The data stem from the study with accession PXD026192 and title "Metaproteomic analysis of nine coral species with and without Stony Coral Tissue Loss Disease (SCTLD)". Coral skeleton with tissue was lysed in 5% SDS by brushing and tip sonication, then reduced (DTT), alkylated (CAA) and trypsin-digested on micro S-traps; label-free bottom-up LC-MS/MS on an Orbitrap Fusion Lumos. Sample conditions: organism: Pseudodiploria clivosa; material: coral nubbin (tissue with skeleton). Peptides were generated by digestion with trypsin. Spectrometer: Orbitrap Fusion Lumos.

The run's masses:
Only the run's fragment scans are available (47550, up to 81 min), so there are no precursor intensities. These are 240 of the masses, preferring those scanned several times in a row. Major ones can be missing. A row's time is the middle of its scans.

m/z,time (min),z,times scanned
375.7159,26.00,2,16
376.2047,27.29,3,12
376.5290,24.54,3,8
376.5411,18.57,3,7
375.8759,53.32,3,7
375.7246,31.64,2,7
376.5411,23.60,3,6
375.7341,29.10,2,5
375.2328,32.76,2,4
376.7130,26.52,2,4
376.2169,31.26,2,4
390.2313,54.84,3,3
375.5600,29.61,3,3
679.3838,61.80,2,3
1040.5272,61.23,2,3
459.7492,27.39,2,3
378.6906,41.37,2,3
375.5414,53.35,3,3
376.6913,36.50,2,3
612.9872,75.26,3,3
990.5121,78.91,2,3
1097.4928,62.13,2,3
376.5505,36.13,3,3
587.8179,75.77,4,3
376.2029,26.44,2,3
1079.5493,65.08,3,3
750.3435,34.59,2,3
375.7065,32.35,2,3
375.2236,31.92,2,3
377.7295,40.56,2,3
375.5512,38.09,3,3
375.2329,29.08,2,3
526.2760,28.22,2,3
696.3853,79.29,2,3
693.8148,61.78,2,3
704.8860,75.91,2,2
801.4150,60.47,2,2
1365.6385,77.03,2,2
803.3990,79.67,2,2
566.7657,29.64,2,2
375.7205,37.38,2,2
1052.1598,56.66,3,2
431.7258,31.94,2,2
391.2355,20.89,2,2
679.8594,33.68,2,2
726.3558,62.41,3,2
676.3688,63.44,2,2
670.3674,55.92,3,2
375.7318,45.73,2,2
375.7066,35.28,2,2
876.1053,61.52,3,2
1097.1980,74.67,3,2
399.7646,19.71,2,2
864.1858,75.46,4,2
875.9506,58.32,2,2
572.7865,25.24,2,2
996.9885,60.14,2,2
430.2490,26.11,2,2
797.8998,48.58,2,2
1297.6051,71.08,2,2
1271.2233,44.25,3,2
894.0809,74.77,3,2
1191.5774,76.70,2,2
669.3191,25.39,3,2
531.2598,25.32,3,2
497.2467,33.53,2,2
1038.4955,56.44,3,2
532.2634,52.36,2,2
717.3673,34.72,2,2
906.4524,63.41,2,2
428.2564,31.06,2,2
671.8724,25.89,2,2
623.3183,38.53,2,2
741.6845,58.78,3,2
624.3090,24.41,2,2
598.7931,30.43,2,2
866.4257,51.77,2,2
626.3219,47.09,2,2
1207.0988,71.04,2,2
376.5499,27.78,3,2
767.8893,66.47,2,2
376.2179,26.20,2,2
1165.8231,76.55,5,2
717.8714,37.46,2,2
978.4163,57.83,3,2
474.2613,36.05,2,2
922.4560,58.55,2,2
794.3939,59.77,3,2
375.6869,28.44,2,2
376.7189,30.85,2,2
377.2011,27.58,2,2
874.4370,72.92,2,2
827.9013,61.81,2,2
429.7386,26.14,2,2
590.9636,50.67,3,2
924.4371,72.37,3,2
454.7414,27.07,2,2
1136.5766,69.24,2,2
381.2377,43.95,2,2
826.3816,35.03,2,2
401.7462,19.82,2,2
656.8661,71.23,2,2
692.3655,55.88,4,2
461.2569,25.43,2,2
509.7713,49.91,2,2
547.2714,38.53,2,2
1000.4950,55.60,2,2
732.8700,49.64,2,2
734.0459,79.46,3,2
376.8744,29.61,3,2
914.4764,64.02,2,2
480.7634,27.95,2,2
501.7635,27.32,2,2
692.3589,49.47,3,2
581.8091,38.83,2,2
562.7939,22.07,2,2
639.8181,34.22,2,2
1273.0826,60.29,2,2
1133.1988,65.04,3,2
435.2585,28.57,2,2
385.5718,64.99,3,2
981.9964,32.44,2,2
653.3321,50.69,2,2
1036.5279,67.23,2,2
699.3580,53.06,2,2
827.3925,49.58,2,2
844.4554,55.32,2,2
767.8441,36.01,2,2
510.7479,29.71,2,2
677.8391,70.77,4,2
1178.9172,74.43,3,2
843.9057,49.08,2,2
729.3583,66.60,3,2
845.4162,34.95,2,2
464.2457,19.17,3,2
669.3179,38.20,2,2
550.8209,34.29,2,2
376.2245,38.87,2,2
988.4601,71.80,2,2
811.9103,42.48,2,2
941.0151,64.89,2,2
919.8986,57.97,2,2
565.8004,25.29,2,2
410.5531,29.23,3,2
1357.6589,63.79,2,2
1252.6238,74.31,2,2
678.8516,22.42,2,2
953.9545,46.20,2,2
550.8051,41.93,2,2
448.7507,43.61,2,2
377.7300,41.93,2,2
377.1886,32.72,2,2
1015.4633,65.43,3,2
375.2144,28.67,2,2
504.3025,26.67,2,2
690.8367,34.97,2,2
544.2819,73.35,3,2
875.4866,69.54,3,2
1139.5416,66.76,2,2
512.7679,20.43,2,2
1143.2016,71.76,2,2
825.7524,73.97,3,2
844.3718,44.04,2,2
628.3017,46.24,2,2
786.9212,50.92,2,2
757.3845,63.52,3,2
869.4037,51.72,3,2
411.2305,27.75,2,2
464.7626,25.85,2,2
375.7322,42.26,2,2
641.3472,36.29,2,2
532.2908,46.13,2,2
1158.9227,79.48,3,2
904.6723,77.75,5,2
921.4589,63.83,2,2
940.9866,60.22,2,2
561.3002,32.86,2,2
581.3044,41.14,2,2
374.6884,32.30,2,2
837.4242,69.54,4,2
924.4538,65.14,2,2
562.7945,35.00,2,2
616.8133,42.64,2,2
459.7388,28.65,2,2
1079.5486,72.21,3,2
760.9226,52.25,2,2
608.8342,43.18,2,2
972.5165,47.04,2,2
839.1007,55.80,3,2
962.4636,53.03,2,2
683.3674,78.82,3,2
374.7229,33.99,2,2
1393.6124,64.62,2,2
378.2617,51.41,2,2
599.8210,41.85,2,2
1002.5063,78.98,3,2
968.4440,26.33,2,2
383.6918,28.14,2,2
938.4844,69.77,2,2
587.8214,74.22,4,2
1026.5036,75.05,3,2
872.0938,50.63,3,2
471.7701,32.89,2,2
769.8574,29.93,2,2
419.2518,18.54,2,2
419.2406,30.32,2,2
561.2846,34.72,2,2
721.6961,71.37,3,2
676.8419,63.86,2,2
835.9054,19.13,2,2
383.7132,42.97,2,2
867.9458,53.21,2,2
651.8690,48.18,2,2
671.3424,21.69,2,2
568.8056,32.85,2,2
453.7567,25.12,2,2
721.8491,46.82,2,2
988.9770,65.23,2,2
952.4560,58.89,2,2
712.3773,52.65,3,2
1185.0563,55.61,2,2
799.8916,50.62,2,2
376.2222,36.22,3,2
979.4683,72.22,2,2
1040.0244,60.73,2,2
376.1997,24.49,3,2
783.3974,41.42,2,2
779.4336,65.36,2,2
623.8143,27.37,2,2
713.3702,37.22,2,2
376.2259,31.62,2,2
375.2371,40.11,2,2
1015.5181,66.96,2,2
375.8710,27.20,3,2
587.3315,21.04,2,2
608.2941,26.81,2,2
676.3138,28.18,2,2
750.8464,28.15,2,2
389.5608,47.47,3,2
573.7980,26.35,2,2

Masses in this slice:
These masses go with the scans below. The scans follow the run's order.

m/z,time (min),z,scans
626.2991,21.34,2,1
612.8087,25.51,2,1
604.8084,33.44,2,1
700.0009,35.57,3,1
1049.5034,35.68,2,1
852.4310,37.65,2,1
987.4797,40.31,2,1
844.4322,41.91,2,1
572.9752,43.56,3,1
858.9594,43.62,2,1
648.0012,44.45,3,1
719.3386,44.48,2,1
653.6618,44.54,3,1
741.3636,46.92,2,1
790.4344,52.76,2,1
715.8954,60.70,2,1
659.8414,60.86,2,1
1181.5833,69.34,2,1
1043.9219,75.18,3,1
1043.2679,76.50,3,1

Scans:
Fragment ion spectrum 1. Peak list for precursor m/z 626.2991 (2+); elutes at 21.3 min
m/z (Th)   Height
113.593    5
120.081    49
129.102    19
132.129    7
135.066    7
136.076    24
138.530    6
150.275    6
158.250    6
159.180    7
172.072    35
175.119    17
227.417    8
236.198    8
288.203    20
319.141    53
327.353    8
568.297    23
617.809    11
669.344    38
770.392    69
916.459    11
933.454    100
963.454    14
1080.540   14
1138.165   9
Peptide call: NGFYTTNAHAR (prob. 0.95)
Annotated peaks:
  933.45 y8
  770.39 y7
  319.14 b3
  120.08 immonium F
  669.34 y6
  172.07 b2
  136.08 immonium Y
  568.30 y5
  175.12 y1

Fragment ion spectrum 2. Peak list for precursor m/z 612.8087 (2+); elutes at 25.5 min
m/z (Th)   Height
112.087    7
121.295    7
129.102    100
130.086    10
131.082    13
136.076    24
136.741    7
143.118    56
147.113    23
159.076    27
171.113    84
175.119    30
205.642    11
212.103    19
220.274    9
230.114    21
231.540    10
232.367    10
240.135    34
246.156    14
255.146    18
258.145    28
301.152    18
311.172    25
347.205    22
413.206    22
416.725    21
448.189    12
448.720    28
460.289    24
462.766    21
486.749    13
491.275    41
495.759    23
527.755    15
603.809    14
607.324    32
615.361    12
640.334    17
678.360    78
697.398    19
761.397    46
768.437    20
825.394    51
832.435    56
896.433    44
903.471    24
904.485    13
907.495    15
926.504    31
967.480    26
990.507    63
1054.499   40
Peptide call: VASAAM(ox)AM(ox)LTAR (prob. 0.99)
Annotated peaks:
  171.11 b2
  678.36 y6
  990.51 y10-CH4SO
  832.44 y8-CH4SO
  143.12 a2
  825.39 y7
  761.40 y7-CH4SO
  896.43 y8
  1054.50 y10
  240.14 b3-H2O
  607.32 y5
  175.12 y1
  258.15 b3
  448.72 y8++
  159.08 int AS
  967.48 y9
  311.17 b4-H2O
  903.47 y9-CH4SO
  460.29 y4
  495.76 y10-CH4SO++
  347.21 y3
  413.21 y7++
  230.11 int ASA
  212.10 int ASA-H2O
  301.15 int ASAA
  527.76 y10++
  603.81 parent-H2O++
  246.16 y2
  131.08 int AS-CO
  112.09 immonium R-NH3

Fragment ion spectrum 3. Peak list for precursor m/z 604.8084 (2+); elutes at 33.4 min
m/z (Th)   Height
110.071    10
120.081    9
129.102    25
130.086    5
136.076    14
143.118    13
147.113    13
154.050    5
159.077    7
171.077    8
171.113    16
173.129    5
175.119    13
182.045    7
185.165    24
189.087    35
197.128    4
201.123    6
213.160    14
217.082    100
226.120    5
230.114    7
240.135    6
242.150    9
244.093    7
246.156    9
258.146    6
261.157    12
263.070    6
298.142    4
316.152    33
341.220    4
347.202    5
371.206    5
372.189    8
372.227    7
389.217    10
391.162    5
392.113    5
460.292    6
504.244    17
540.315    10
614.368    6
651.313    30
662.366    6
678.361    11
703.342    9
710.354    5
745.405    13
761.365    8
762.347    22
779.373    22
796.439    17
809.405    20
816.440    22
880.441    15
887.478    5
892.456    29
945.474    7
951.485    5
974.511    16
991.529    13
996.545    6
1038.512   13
Peptide call: VASAAMAM(ox)LTAR (prob. 0.50); alternatively VASAAM(ox)AMLTAR (prob. 0.40)
These differ only in where the modification sits.
Annotated peaks (first sequence):
  816.44 y8-CH4SO
  809.41 y7
  974.51 y10-CH4SO
  171.11 b2
  880.44 y8
  143.12 a2
  1038.51 y10
  745.41 y7-CH4SO
  175.12 y1
  678.36 y6
  246.16 y2
  614.37 y6-CH4SO
  258.15 b3
  240.14 b3-H2O
  460.29 y4
  951.49 y9
  887.48 y9-CH4SO
  347.20 y3

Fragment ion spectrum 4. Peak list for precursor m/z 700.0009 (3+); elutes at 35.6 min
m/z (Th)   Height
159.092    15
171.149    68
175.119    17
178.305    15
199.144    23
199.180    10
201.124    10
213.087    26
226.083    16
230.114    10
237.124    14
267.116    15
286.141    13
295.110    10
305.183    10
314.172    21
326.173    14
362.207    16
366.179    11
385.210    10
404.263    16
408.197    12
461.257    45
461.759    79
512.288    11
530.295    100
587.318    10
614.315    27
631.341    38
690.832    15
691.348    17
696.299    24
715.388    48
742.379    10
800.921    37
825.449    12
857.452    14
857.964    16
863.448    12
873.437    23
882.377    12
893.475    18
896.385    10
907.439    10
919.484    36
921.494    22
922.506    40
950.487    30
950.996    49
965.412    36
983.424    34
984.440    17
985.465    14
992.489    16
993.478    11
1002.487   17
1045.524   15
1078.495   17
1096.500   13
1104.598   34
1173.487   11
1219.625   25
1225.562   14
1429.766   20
Peptide call: GDGSIHEWTIENQTPAGSAK (prob. 0.90)
Annotated peaks:
  530.30 y6
  631.34 y7
  965.41 b9-H2O
  983.42 b9
  614.32 y7-NH3
  696.30 b7
  873.44 y9
  1078.50 b10-H2O
  1002.49 y10
  362.21 y4
  159.09 immonium W
  985.47 y10-NH3
  1225.56 b11
  1096.50 b10
  882.38 b8
  512.29 y6-H2O
  201.12 y2-NH3
  742.38 y8-NH3
  305.18 y3

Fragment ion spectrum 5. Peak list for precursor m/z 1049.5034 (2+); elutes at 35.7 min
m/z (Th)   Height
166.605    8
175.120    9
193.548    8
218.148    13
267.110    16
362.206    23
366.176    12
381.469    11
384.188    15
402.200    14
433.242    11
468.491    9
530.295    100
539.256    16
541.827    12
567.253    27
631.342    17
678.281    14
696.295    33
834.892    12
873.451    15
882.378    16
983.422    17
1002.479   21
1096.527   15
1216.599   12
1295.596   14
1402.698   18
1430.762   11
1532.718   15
Same neutral mass as scan 4, at another charge and at about the same time. The peaks in common include that scan's b7, b8, b9, y4, y6, y7, y9 and y10.
Peptide call: GDGSIHEWTIENQTPAGSAK (prob. 0.99)
Annotated peaks:
  530.30 y6
  696.30 b7
  567.25 b6
  362.21 y4
  1002.48 y10
  1402.70 y13
  983.42 b9
  631.34 y7
  882.38 b8
  539.26 a6
  267.11 int HE
  384.19 int PAGSA
  873.45 y9
  1096.53 b10
  678.28 b7-H2O
  218.15 y2
  1216.60 y12
  834.89 y15++
  433.24 y5

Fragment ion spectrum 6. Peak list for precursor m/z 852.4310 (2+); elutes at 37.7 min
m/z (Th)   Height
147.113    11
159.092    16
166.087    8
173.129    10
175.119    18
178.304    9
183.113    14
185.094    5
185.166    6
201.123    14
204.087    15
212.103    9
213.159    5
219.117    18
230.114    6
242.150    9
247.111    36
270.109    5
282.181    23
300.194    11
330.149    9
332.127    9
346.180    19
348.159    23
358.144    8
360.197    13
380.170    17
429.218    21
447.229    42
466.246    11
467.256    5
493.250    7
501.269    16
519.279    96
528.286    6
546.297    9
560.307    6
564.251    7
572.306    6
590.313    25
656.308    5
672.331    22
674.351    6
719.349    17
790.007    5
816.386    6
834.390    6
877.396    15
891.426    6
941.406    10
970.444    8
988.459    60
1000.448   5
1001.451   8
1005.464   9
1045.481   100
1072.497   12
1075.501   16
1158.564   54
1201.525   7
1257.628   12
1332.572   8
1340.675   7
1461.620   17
Peptide call: no peptide assigned

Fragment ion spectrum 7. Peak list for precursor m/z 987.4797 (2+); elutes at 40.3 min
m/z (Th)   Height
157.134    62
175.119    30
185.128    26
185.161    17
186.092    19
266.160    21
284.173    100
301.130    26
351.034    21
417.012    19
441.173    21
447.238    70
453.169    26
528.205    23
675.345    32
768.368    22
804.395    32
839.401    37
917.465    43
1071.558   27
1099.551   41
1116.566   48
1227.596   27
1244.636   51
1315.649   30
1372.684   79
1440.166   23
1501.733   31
Peptide call: AIGSGSEGAQQALEEVYHK (prob. 0.99)
Annotated peaks:
  284.17 y2
  1372.68 y12
  447.24 y3
  157.13 a2
  1244.64 y10
  1116.57 y9
  917.47 y7
  1099.55 y9-NH3
  675.35 y5
  804.40 y6
  1501.73 y13
  1315.65 y11
  1227.60 y10-NH3
  185.13 b2
  301.13 int YH
  266.16 y2-H2O

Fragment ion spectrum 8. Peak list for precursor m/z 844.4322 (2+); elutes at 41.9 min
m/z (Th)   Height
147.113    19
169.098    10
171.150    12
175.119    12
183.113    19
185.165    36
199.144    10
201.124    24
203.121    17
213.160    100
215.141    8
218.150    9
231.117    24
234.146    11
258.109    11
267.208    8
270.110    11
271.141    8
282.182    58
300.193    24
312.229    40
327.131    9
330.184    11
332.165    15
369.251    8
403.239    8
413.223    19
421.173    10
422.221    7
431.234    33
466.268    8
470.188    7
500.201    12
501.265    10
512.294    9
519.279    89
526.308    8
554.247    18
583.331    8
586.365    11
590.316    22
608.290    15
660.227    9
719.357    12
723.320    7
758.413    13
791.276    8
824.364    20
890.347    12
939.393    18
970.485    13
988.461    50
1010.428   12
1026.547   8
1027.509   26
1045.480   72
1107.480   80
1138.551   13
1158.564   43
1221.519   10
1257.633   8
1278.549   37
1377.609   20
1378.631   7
Peptide call: unknown

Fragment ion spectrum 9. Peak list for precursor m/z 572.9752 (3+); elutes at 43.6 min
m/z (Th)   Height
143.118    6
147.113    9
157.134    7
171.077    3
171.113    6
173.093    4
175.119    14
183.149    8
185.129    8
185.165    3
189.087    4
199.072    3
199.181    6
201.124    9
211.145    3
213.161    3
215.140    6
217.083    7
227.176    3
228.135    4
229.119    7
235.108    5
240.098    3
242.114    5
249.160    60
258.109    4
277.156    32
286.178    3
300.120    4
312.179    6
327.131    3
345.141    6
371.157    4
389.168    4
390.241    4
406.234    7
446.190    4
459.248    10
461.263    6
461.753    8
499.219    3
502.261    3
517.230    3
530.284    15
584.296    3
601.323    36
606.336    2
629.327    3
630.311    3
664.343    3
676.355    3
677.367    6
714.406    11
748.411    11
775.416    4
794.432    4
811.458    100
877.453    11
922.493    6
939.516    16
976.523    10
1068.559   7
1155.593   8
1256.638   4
Peptide call: YLIATSEQPIAAFHR (prob. 0.99)
Annotated peaks:
  811.46 y7
  249.16 a2
  601.32 y5
  277.16 b2
  939.52 y8
  530.28 y4
  175.12 y1
  714.41 y6
  459.25 y3
  185.13 int IA
  183.15 int PI-CO
  461.75 y8-NH3++
  1155.59 y10
  157.13 int IA-CO
  406.23 y7++
  217.08 int SE
  1068.56 y9
  312.18 y2
  922.49 y8-NH3
  199.18 int LI-CO
  345.14 int SEQ
  258.11 int EQ
  189.09 int TS
  794.43 y7-NH3
  390.24 b3
  173.09 int AT
  1256.64 y11
  446.19 int TSEQ
  389.17 int ATSE
  240.10 int EQ-H2O
  227.18 int LI
  286.18 int IAT
  664.34 y12++
  211.15 int PI
  584.30 y5-NH3
  171.08 int TS-H2O
  199.07 int SE-H2O
  327.13 int SEQ-H2O

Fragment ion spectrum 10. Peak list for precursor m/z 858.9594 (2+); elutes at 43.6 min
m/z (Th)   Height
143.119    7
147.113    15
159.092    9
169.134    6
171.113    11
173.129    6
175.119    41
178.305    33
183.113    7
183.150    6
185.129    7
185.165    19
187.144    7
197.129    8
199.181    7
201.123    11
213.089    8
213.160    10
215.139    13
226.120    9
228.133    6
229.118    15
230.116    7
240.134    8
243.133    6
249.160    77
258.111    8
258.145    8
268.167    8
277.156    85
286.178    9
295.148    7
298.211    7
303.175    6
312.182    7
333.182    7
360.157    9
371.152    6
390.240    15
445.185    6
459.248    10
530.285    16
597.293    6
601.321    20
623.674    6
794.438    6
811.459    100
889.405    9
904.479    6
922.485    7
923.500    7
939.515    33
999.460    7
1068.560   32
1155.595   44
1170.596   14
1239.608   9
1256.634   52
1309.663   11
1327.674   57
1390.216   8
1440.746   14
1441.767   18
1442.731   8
The same neutral mass as scan 9, at another charge and at about the same time. The peaks in common include scan 9's y3, y4, y5, y7, y8, y9, y10 and y11.
Peptide call: YLIATSEQPIAAFHR (prob. 0.99)
Annotated peaks:
  811.46 y7
  277.16 b2
  249.16 a2
  1327.67 y12
  1256.63 y11
  1155.60 y10
  175.12 y1
  939.52 y8
  1068.56 y9
  601.32 y5
  530.29 y4
  390.24 b3
  1440.75 y13
  1170.60 b11-NH3
  1309.66 y12-H2O
  459.25 y3
  286.18 int IAT
  226.12 int QP
  1239.61 y11-NH3
  268.17 int IAT-H2O
  258.11 int EQ
  185.13 int IA
  922.49 y8-NH3
  295.15 y2-NH3
  298.21 int LIA
  312.18 y2
  794.44 y7-NH3

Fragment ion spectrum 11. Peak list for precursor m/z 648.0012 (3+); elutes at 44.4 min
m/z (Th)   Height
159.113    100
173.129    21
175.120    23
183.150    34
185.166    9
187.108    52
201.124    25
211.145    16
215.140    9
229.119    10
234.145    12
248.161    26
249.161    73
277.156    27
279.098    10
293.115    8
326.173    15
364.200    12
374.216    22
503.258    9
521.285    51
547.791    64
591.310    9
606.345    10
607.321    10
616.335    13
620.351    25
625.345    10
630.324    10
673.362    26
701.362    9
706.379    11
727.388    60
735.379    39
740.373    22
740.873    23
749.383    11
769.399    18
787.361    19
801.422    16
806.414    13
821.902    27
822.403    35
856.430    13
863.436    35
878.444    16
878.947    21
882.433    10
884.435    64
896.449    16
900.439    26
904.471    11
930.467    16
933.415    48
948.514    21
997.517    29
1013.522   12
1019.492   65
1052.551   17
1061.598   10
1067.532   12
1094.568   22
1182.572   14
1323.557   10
Peptide call: SVLYDDSTINKVEMVTK (prob. 0.99)
Annotated peaks:
  159.11 a2
  187.11 b2
  822.40 y14++ M+1
  821.90 y14++
  248.16 y2
  740.87 y13++ M+1
  740.37 y13++
  878.95 y15++ M+1
  948.51 y8
  878.44 y15++
  616.34 y11-H2O++
  706.38 y6
  625.35 y11++
  1061.60 y9
  607.32 y5

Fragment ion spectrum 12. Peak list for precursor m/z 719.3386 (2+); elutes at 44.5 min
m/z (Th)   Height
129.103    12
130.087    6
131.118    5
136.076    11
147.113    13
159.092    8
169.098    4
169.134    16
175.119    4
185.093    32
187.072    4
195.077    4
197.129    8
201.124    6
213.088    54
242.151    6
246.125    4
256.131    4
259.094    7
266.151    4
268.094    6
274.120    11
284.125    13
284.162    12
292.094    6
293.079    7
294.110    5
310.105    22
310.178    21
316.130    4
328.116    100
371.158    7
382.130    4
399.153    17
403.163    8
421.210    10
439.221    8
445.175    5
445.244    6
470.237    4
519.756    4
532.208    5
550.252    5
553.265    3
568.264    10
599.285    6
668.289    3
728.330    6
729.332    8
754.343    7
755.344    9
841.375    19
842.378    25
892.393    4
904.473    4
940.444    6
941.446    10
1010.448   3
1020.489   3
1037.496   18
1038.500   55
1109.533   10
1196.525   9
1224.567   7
Peptide call: LQWNN(deam)LN(deam)QDYK (prob. 0.35); alternatively LQWN(deam)NLN(deam)QDYK (prob. 0.35); alternatively LQWN(deam)N(deam)LNQDYK (prob. 0.05)
These differ only in where the modification sits.
Annotated peaks (first sequence):
  310.18 y2
  147.11 y1
  129.10 y1-H2O
  136.08 immonium Y
  1196.53 y9
  159.09 immonium W
  130.09 y1-NH3
  242.15 b2
  668.29 y5
  1010.45 y8
  553.27 y4

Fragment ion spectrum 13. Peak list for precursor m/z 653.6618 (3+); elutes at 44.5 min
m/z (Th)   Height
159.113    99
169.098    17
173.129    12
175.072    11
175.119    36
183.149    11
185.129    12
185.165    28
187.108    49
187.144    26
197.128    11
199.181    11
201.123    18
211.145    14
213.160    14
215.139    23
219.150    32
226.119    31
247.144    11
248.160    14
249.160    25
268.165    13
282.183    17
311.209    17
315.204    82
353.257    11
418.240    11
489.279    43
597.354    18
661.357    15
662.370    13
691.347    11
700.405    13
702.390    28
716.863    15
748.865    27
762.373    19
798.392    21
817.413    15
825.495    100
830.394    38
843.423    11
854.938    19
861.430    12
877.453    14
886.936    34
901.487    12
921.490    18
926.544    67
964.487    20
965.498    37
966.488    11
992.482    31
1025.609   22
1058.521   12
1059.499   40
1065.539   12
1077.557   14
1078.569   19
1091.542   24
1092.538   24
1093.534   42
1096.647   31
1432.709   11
Relative to scan 11, the neutral mass is about 16.98 Da heavier. The peaks in common include scan 11's b2 and y2. Moved by the same mass, divided by the ion's charge: scan 11's y8 to 965.50, y13++ to 748.87, y14++ to 830.39, y15++ to 886.94.
Peptide call: SVLYDDSTIN(deam)KVEM(ox)VTK (prob. 0.85)
Annotated peaks:
  159.11 a2
  187.11 b2
  830.39 y14++
  965.50 y8
  886.94 y15++
  748.87 y13++
  798.39 y14-CH4SO++
  854.94 y15-CH4SO++
  169.10 b2-H2O
  282.18 b3-H2O
  716.86 y13-CH4SO++
  248.16 y2
  691.35 y12++
  1432.71 y13-CH4SO

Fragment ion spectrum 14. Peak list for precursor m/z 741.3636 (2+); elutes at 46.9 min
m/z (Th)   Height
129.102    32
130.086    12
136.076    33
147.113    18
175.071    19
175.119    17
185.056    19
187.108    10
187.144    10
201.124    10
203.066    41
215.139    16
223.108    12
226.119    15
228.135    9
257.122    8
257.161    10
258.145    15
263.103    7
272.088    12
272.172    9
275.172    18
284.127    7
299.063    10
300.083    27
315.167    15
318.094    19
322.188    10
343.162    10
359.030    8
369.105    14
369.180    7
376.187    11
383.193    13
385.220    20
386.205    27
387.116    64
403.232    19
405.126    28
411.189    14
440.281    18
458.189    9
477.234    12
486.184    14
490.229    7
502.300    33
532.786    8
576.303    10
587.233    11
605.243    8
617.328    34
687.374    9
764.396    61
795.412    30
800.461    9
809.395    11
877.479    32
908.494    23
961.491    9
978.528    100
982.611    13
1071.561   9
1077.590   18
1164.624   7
Peptide call: DSDSVTLFDVQQK (prob. 0.99)
Annotated peaks:
  978.53 y8
  387.12 b4-H2O
  764.40 y6
  203.07 b2
  617.33 y5
  502.30 y4
  129.10 y1-H2O
  877.48 y7
  405.13 b4
  386.21 y3-NH3
  300.08 b3-H2O
  385.22 y3-H2O
  175.07 a2
  403.23 y3
  318.09 b3
  185.06 b2-H2O
  147.11 y1
  275.17 y2
  1077.59 y9
  215.14 int TL
  258.15 y2-NH3
  486.18 b5-H2O
  477.23 int TLFD
  130.09 y1-NH3
  587.23 b6-H2O
  376.19 int LFD
  187.14 int TL-CO
  187.11 int SV
  343.16 int DVQ
  257.16 y2-H2O
  201.12 int VT
  228.14 int VQ
  605.24 b6
  263.10 int FD
  490.23 int FDVQ
  1164.62 y10

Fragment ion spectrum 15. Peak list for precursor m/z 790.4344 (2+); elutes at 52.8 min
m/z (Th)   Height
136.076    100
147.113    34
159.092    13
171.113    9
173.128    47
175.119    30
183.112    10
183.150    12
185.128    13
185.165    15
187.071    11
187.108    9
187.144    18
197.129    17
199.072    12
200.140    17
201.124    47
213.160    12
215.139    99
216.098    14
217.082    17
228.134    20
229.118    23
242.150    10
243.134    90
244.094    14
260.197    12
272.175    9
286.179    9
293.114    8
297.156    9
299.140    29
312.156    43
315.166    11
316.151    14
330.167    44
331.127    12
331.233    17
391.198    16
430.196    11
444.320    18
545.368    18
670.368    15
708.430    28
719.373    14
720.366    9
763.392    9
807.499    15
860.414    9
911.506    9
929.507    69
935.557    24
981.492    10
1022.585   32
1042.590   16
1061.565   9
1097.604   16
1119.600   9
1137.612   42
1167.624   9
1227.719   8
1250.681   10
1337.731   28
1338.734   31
Peptide call: IESLDSGAVYTLALK (prob. 0.99)
Annotated peaks:
  136.08 immonium Y
  215.14 a2
  243.13 b2
  173.13 int SL-CO
  201.12 int SL
  330.17 b3
  312.16 b3-H2O
  1137.61 y11
  147.11 y1
  1022.59 y10
  1338.73 y13 M+1
  708.43 y6
  1337.73 y13
  935.56 y9
  229.12 int LD
  228.13 int GAV
  444.32 y4
  545.37 y5
  217.08 int ES
  331.23 y3
  391.20 int GAVY
  807.50 y7
  216.10 int SGA
  316.15 int SLD
  185.13 int LA
  199.07 int ES-H2O
  260.20 y2
  331.13 int DSGA
  315.17 int SGAV
  183.11 int SL-H2O
  1119.60 y11-H2O
  286.18 int TLA
  171.11 int AV

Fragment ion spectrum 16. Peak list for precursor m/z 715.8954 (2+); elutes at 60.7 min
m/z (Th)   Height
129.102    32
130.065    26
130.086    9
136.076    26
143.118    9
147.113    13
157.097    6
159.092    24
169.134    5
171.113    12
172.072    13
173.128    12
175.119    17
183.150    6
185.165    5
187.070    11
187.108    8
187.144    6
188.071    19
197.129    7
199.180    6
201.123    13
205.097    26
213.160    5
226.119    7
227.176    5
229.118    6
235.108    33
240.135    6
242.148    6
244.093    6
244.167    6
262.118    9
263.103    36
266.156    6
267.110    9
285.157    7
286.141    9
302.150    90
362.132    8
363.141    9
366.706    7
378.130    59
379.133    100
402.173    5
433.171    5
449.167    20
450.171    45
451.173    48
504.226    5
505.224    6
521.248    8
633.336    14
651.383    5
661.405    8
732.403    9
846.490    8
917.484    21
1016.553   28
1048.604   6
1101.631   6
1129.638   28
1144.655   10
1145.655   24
Peptide call: HEPVGIVGQVIPW (prob. 0.99)
Annotated peaks:
  302.15 y2
  1129.64 b11
  1016.55 b10
  205.10 y1
  159.09 immonium W
  917.48 b9
  633.34 b6
  267.11 b2
  732.40 b7
  285.16 int VGQ
  366.71 b7++

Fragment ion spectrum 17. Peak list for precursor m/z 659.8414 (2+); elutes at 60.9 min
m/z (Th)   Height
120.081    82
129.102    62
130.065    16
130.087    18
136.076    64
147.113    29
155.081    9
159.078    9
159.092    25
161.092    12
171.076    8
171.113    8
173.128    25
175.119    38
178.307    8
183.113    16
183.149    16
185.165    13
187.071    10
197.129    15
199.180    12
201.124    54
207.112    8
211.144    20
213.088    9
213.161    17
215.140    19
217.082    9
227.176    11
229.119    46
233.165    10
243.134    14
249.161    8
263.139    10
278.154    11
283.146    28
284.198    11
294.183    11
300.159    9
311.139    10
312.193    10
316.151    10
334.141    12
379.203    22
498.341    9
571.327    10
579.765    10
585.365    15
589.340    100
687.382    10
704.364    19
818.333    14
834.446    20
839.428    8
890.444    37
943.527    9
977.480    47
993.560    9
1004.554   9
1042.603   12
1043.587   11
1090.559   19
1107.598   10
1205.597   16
Peptide call: IDLSWDPLTMK (prob. 0.99)
Annotated peaks:
  589.34 y5
  129.10 y1-H2O
  201.12 a2
  977.48 y8
  229.12 b2
  890.44 y7
  147.11 y1
  159.09 immonium W
  379.20 y3
  1090.56 y9
  704.36 y6
  130.09 y1-NH3
  1205.60 y10
  294.18 int PLT-H2O
  278.15 y2
  312.19 int PLT
  571.33 y5-H2O
  316.15 int DLS

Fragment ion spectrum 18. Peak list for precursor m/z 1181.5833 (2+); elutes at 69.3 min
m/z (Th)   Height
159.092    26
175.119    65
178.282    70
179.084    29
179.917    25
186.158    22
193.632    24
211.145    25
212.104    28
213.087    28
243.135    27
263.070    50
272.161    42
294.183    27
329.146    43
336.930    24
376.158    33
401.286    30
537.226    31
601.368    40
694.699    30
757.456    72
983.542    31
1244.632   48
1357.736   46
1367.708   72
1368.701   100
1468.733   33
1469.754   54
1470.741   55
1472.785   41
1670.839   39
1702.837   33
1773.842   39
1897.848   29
Peptide call: QEAFLADDN(deam)LGDSLDGVEALIR (prob. 0.90)
Annotated peaks:
  757.46 y7
  175.12 y1
  1244.63 y12
  1357.74 y13
  329.15 b3
  1472.79 y14
  601.37 y5
  1773.84 y17
  1702.84 y16
  401.29 y3

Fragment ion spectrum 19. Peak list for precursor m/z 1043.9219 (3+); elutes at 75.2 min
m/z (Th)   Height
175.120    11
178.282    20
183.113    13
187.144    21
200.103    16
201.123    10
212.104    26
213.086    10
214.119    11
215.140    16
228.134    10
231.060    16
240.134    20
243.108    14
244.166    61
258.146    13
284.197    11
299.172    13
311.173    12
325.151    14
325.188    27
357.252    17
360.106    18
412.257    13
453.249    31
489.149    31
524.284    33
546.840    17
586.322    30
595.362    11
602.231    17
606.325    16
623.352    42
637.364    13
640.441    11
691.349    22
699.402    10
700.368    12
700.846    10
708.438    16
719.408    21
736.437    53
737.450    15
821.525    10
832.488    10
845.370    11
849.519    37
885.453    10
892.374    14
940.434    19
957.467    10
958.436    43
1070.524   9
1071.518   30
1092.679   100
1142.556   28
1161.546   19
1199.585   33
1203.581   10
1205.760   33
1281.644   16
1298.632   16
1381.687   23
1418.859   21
Peptide call: N(deam)DEELN(deam)KLLAGVTIAQGGVLPNIQAVLLPK (prob. 0.98)
Annotated peaks:
  1092.68 y10
  244.17 y2
  958.44 b8
  623.35 int PNIQAV
  1205.76 y11
  1199.59 b11
  524.28 int PNIQA
  453.25 int PNIQ
  489.15 b4
  1071.52 b9
  1142.56 b10
  325.19 int LPN
  212.10 int PN
  1381.69 b13-H2O
  691.35 b13-H2O++
  1418.86 y14
  187.14 int TI-CO
  240.13 int GVT-H2O
  940.43 b8-H2O
  360.11 b3
  602.23 b5
  546.84 y10++
  357.25 y3
  231.06 b2
  1281.64 b12-NH3
  200.10 int AQ
  215.14 int TI
  1298.63 b12
  243.11 int QGG
  258.15 int GVT
  412.26 int IQAV
  183.11 int VT-H2O
  299.17 int QAV
  640.44 y6
  214.12 int GGV
  284.20 int AVL
  201.12 int VT
  228.13 int NI

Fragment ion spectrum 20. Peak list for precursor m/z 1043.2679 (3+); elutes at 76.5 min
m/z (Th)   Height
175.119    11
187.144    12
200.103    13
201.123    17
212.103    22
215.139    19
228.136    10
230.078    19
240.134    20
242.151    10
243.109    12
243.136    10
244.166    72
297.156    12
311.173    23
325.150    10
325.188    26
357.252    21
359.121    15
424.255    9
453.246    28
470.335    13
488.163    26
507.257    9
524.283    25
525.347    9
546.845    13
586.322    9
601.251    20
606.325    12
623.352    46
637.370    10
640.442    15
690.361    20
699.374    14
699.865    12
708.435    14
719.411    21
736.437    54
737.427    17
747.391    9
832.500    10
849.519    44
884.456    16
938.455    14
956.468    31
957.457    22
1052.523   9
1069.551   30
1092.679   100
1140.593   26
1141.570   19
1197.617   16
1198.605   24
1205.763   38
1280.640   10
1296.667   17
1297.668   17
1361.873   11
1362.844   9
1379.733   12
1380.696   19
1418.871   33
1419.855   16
Compared with scan 19, this peptide measures about 1.96 Da lighter. Recurring here: scan 19's y2, y3, y6, y10, y10++, y11 and y14. Shifted by that mass: scan 19's b8 to 956.47, b9 to 1069.55, b10 to 1140.59, b11 to 1197.62, b12 to 1296.67.
Peptide call: NDEELNKLLAGVTIAQGGVLPNIQAVLLPK (prob. 0.99)
Annotated peaks:
  1092.68 y10
  244.17 y2
  623.35 int PNIQAV
  1205.76 y11
  1418.87 y14
  956.47 b8
  1069.55 b9
  453.25 int PNIQ
  488.16 b4
  1140.59 b10
  325.19 int LPN
  524.28 int PNIQA
  212.10 int PN
  357.25 y3
  690.36 b13-H2O++
  601.25 b5
  215.14 int TI
  1380.70 b13-NH3
  230.08 b2
  1297.67 b12 M+1
  201.12 int VT
  1296.67 b12
  1197.62 b11
  359.12 b3
  640.44 y6
  938.46 b8-H2O
  699.37 b13++
  546.85 y10++
  470.34 y4
  200.10 int AQ
  1379.73 b13-H2O
  187.14 int TI-CO
  243.11 int QGG
  1361.87 y13
  228.14 int LN
  242.15 int IQ
  243.14 int EL
  424.26 int VLPN
  1052.52 b9-NH3
  747.39 b14-NH3++

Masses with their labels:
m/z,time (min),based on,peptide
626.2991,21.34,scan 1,NGFYTTNAHAR
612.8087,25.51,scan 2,VASAAM(ox)AM(ox)LTAR
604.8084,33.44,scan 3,VASAAMAM(ox)LTAR (site uncertain)
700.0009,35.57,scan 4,GDGSIHEWTIENQTPAGSAK
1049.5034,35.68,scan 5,GDGSIHEWTIENQTPAGSAK
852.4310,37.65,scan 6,no label
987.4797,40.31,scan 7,AIGSGSEGAQQALEEVYHK
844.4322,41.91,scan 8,no label
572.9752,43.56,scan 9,YLIATSEQPIAAFHR
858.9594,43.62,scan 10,YLIATSEQPIAAFHR
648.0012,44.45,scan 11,SVLYDDSTINKVEMVTK
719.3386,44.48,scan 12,LQWNN(deam)LN(deam)QDYK (only a guess)
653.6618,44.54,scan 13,SVLYDDSTIN(deam)KVEM(ox)VTK
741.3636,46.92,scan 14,DSDSVTLFDVQQK
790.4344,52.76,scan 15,IESLDSGAVYTLALK
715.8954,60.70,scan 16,HEPVGIVGQVIPW
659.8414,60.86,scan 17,IDLSWDPLTMK
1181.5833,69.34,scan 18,QEAFLADDN(deam)LGDSLDGVEALIR
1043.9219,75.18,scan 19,N(deam)DEELN(deam)KLLAGVTIAQGGVLPNIQAVLLPK
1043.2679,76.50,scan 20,NDEELNKLLAGVTIAQGGVLPNIQAVLLPK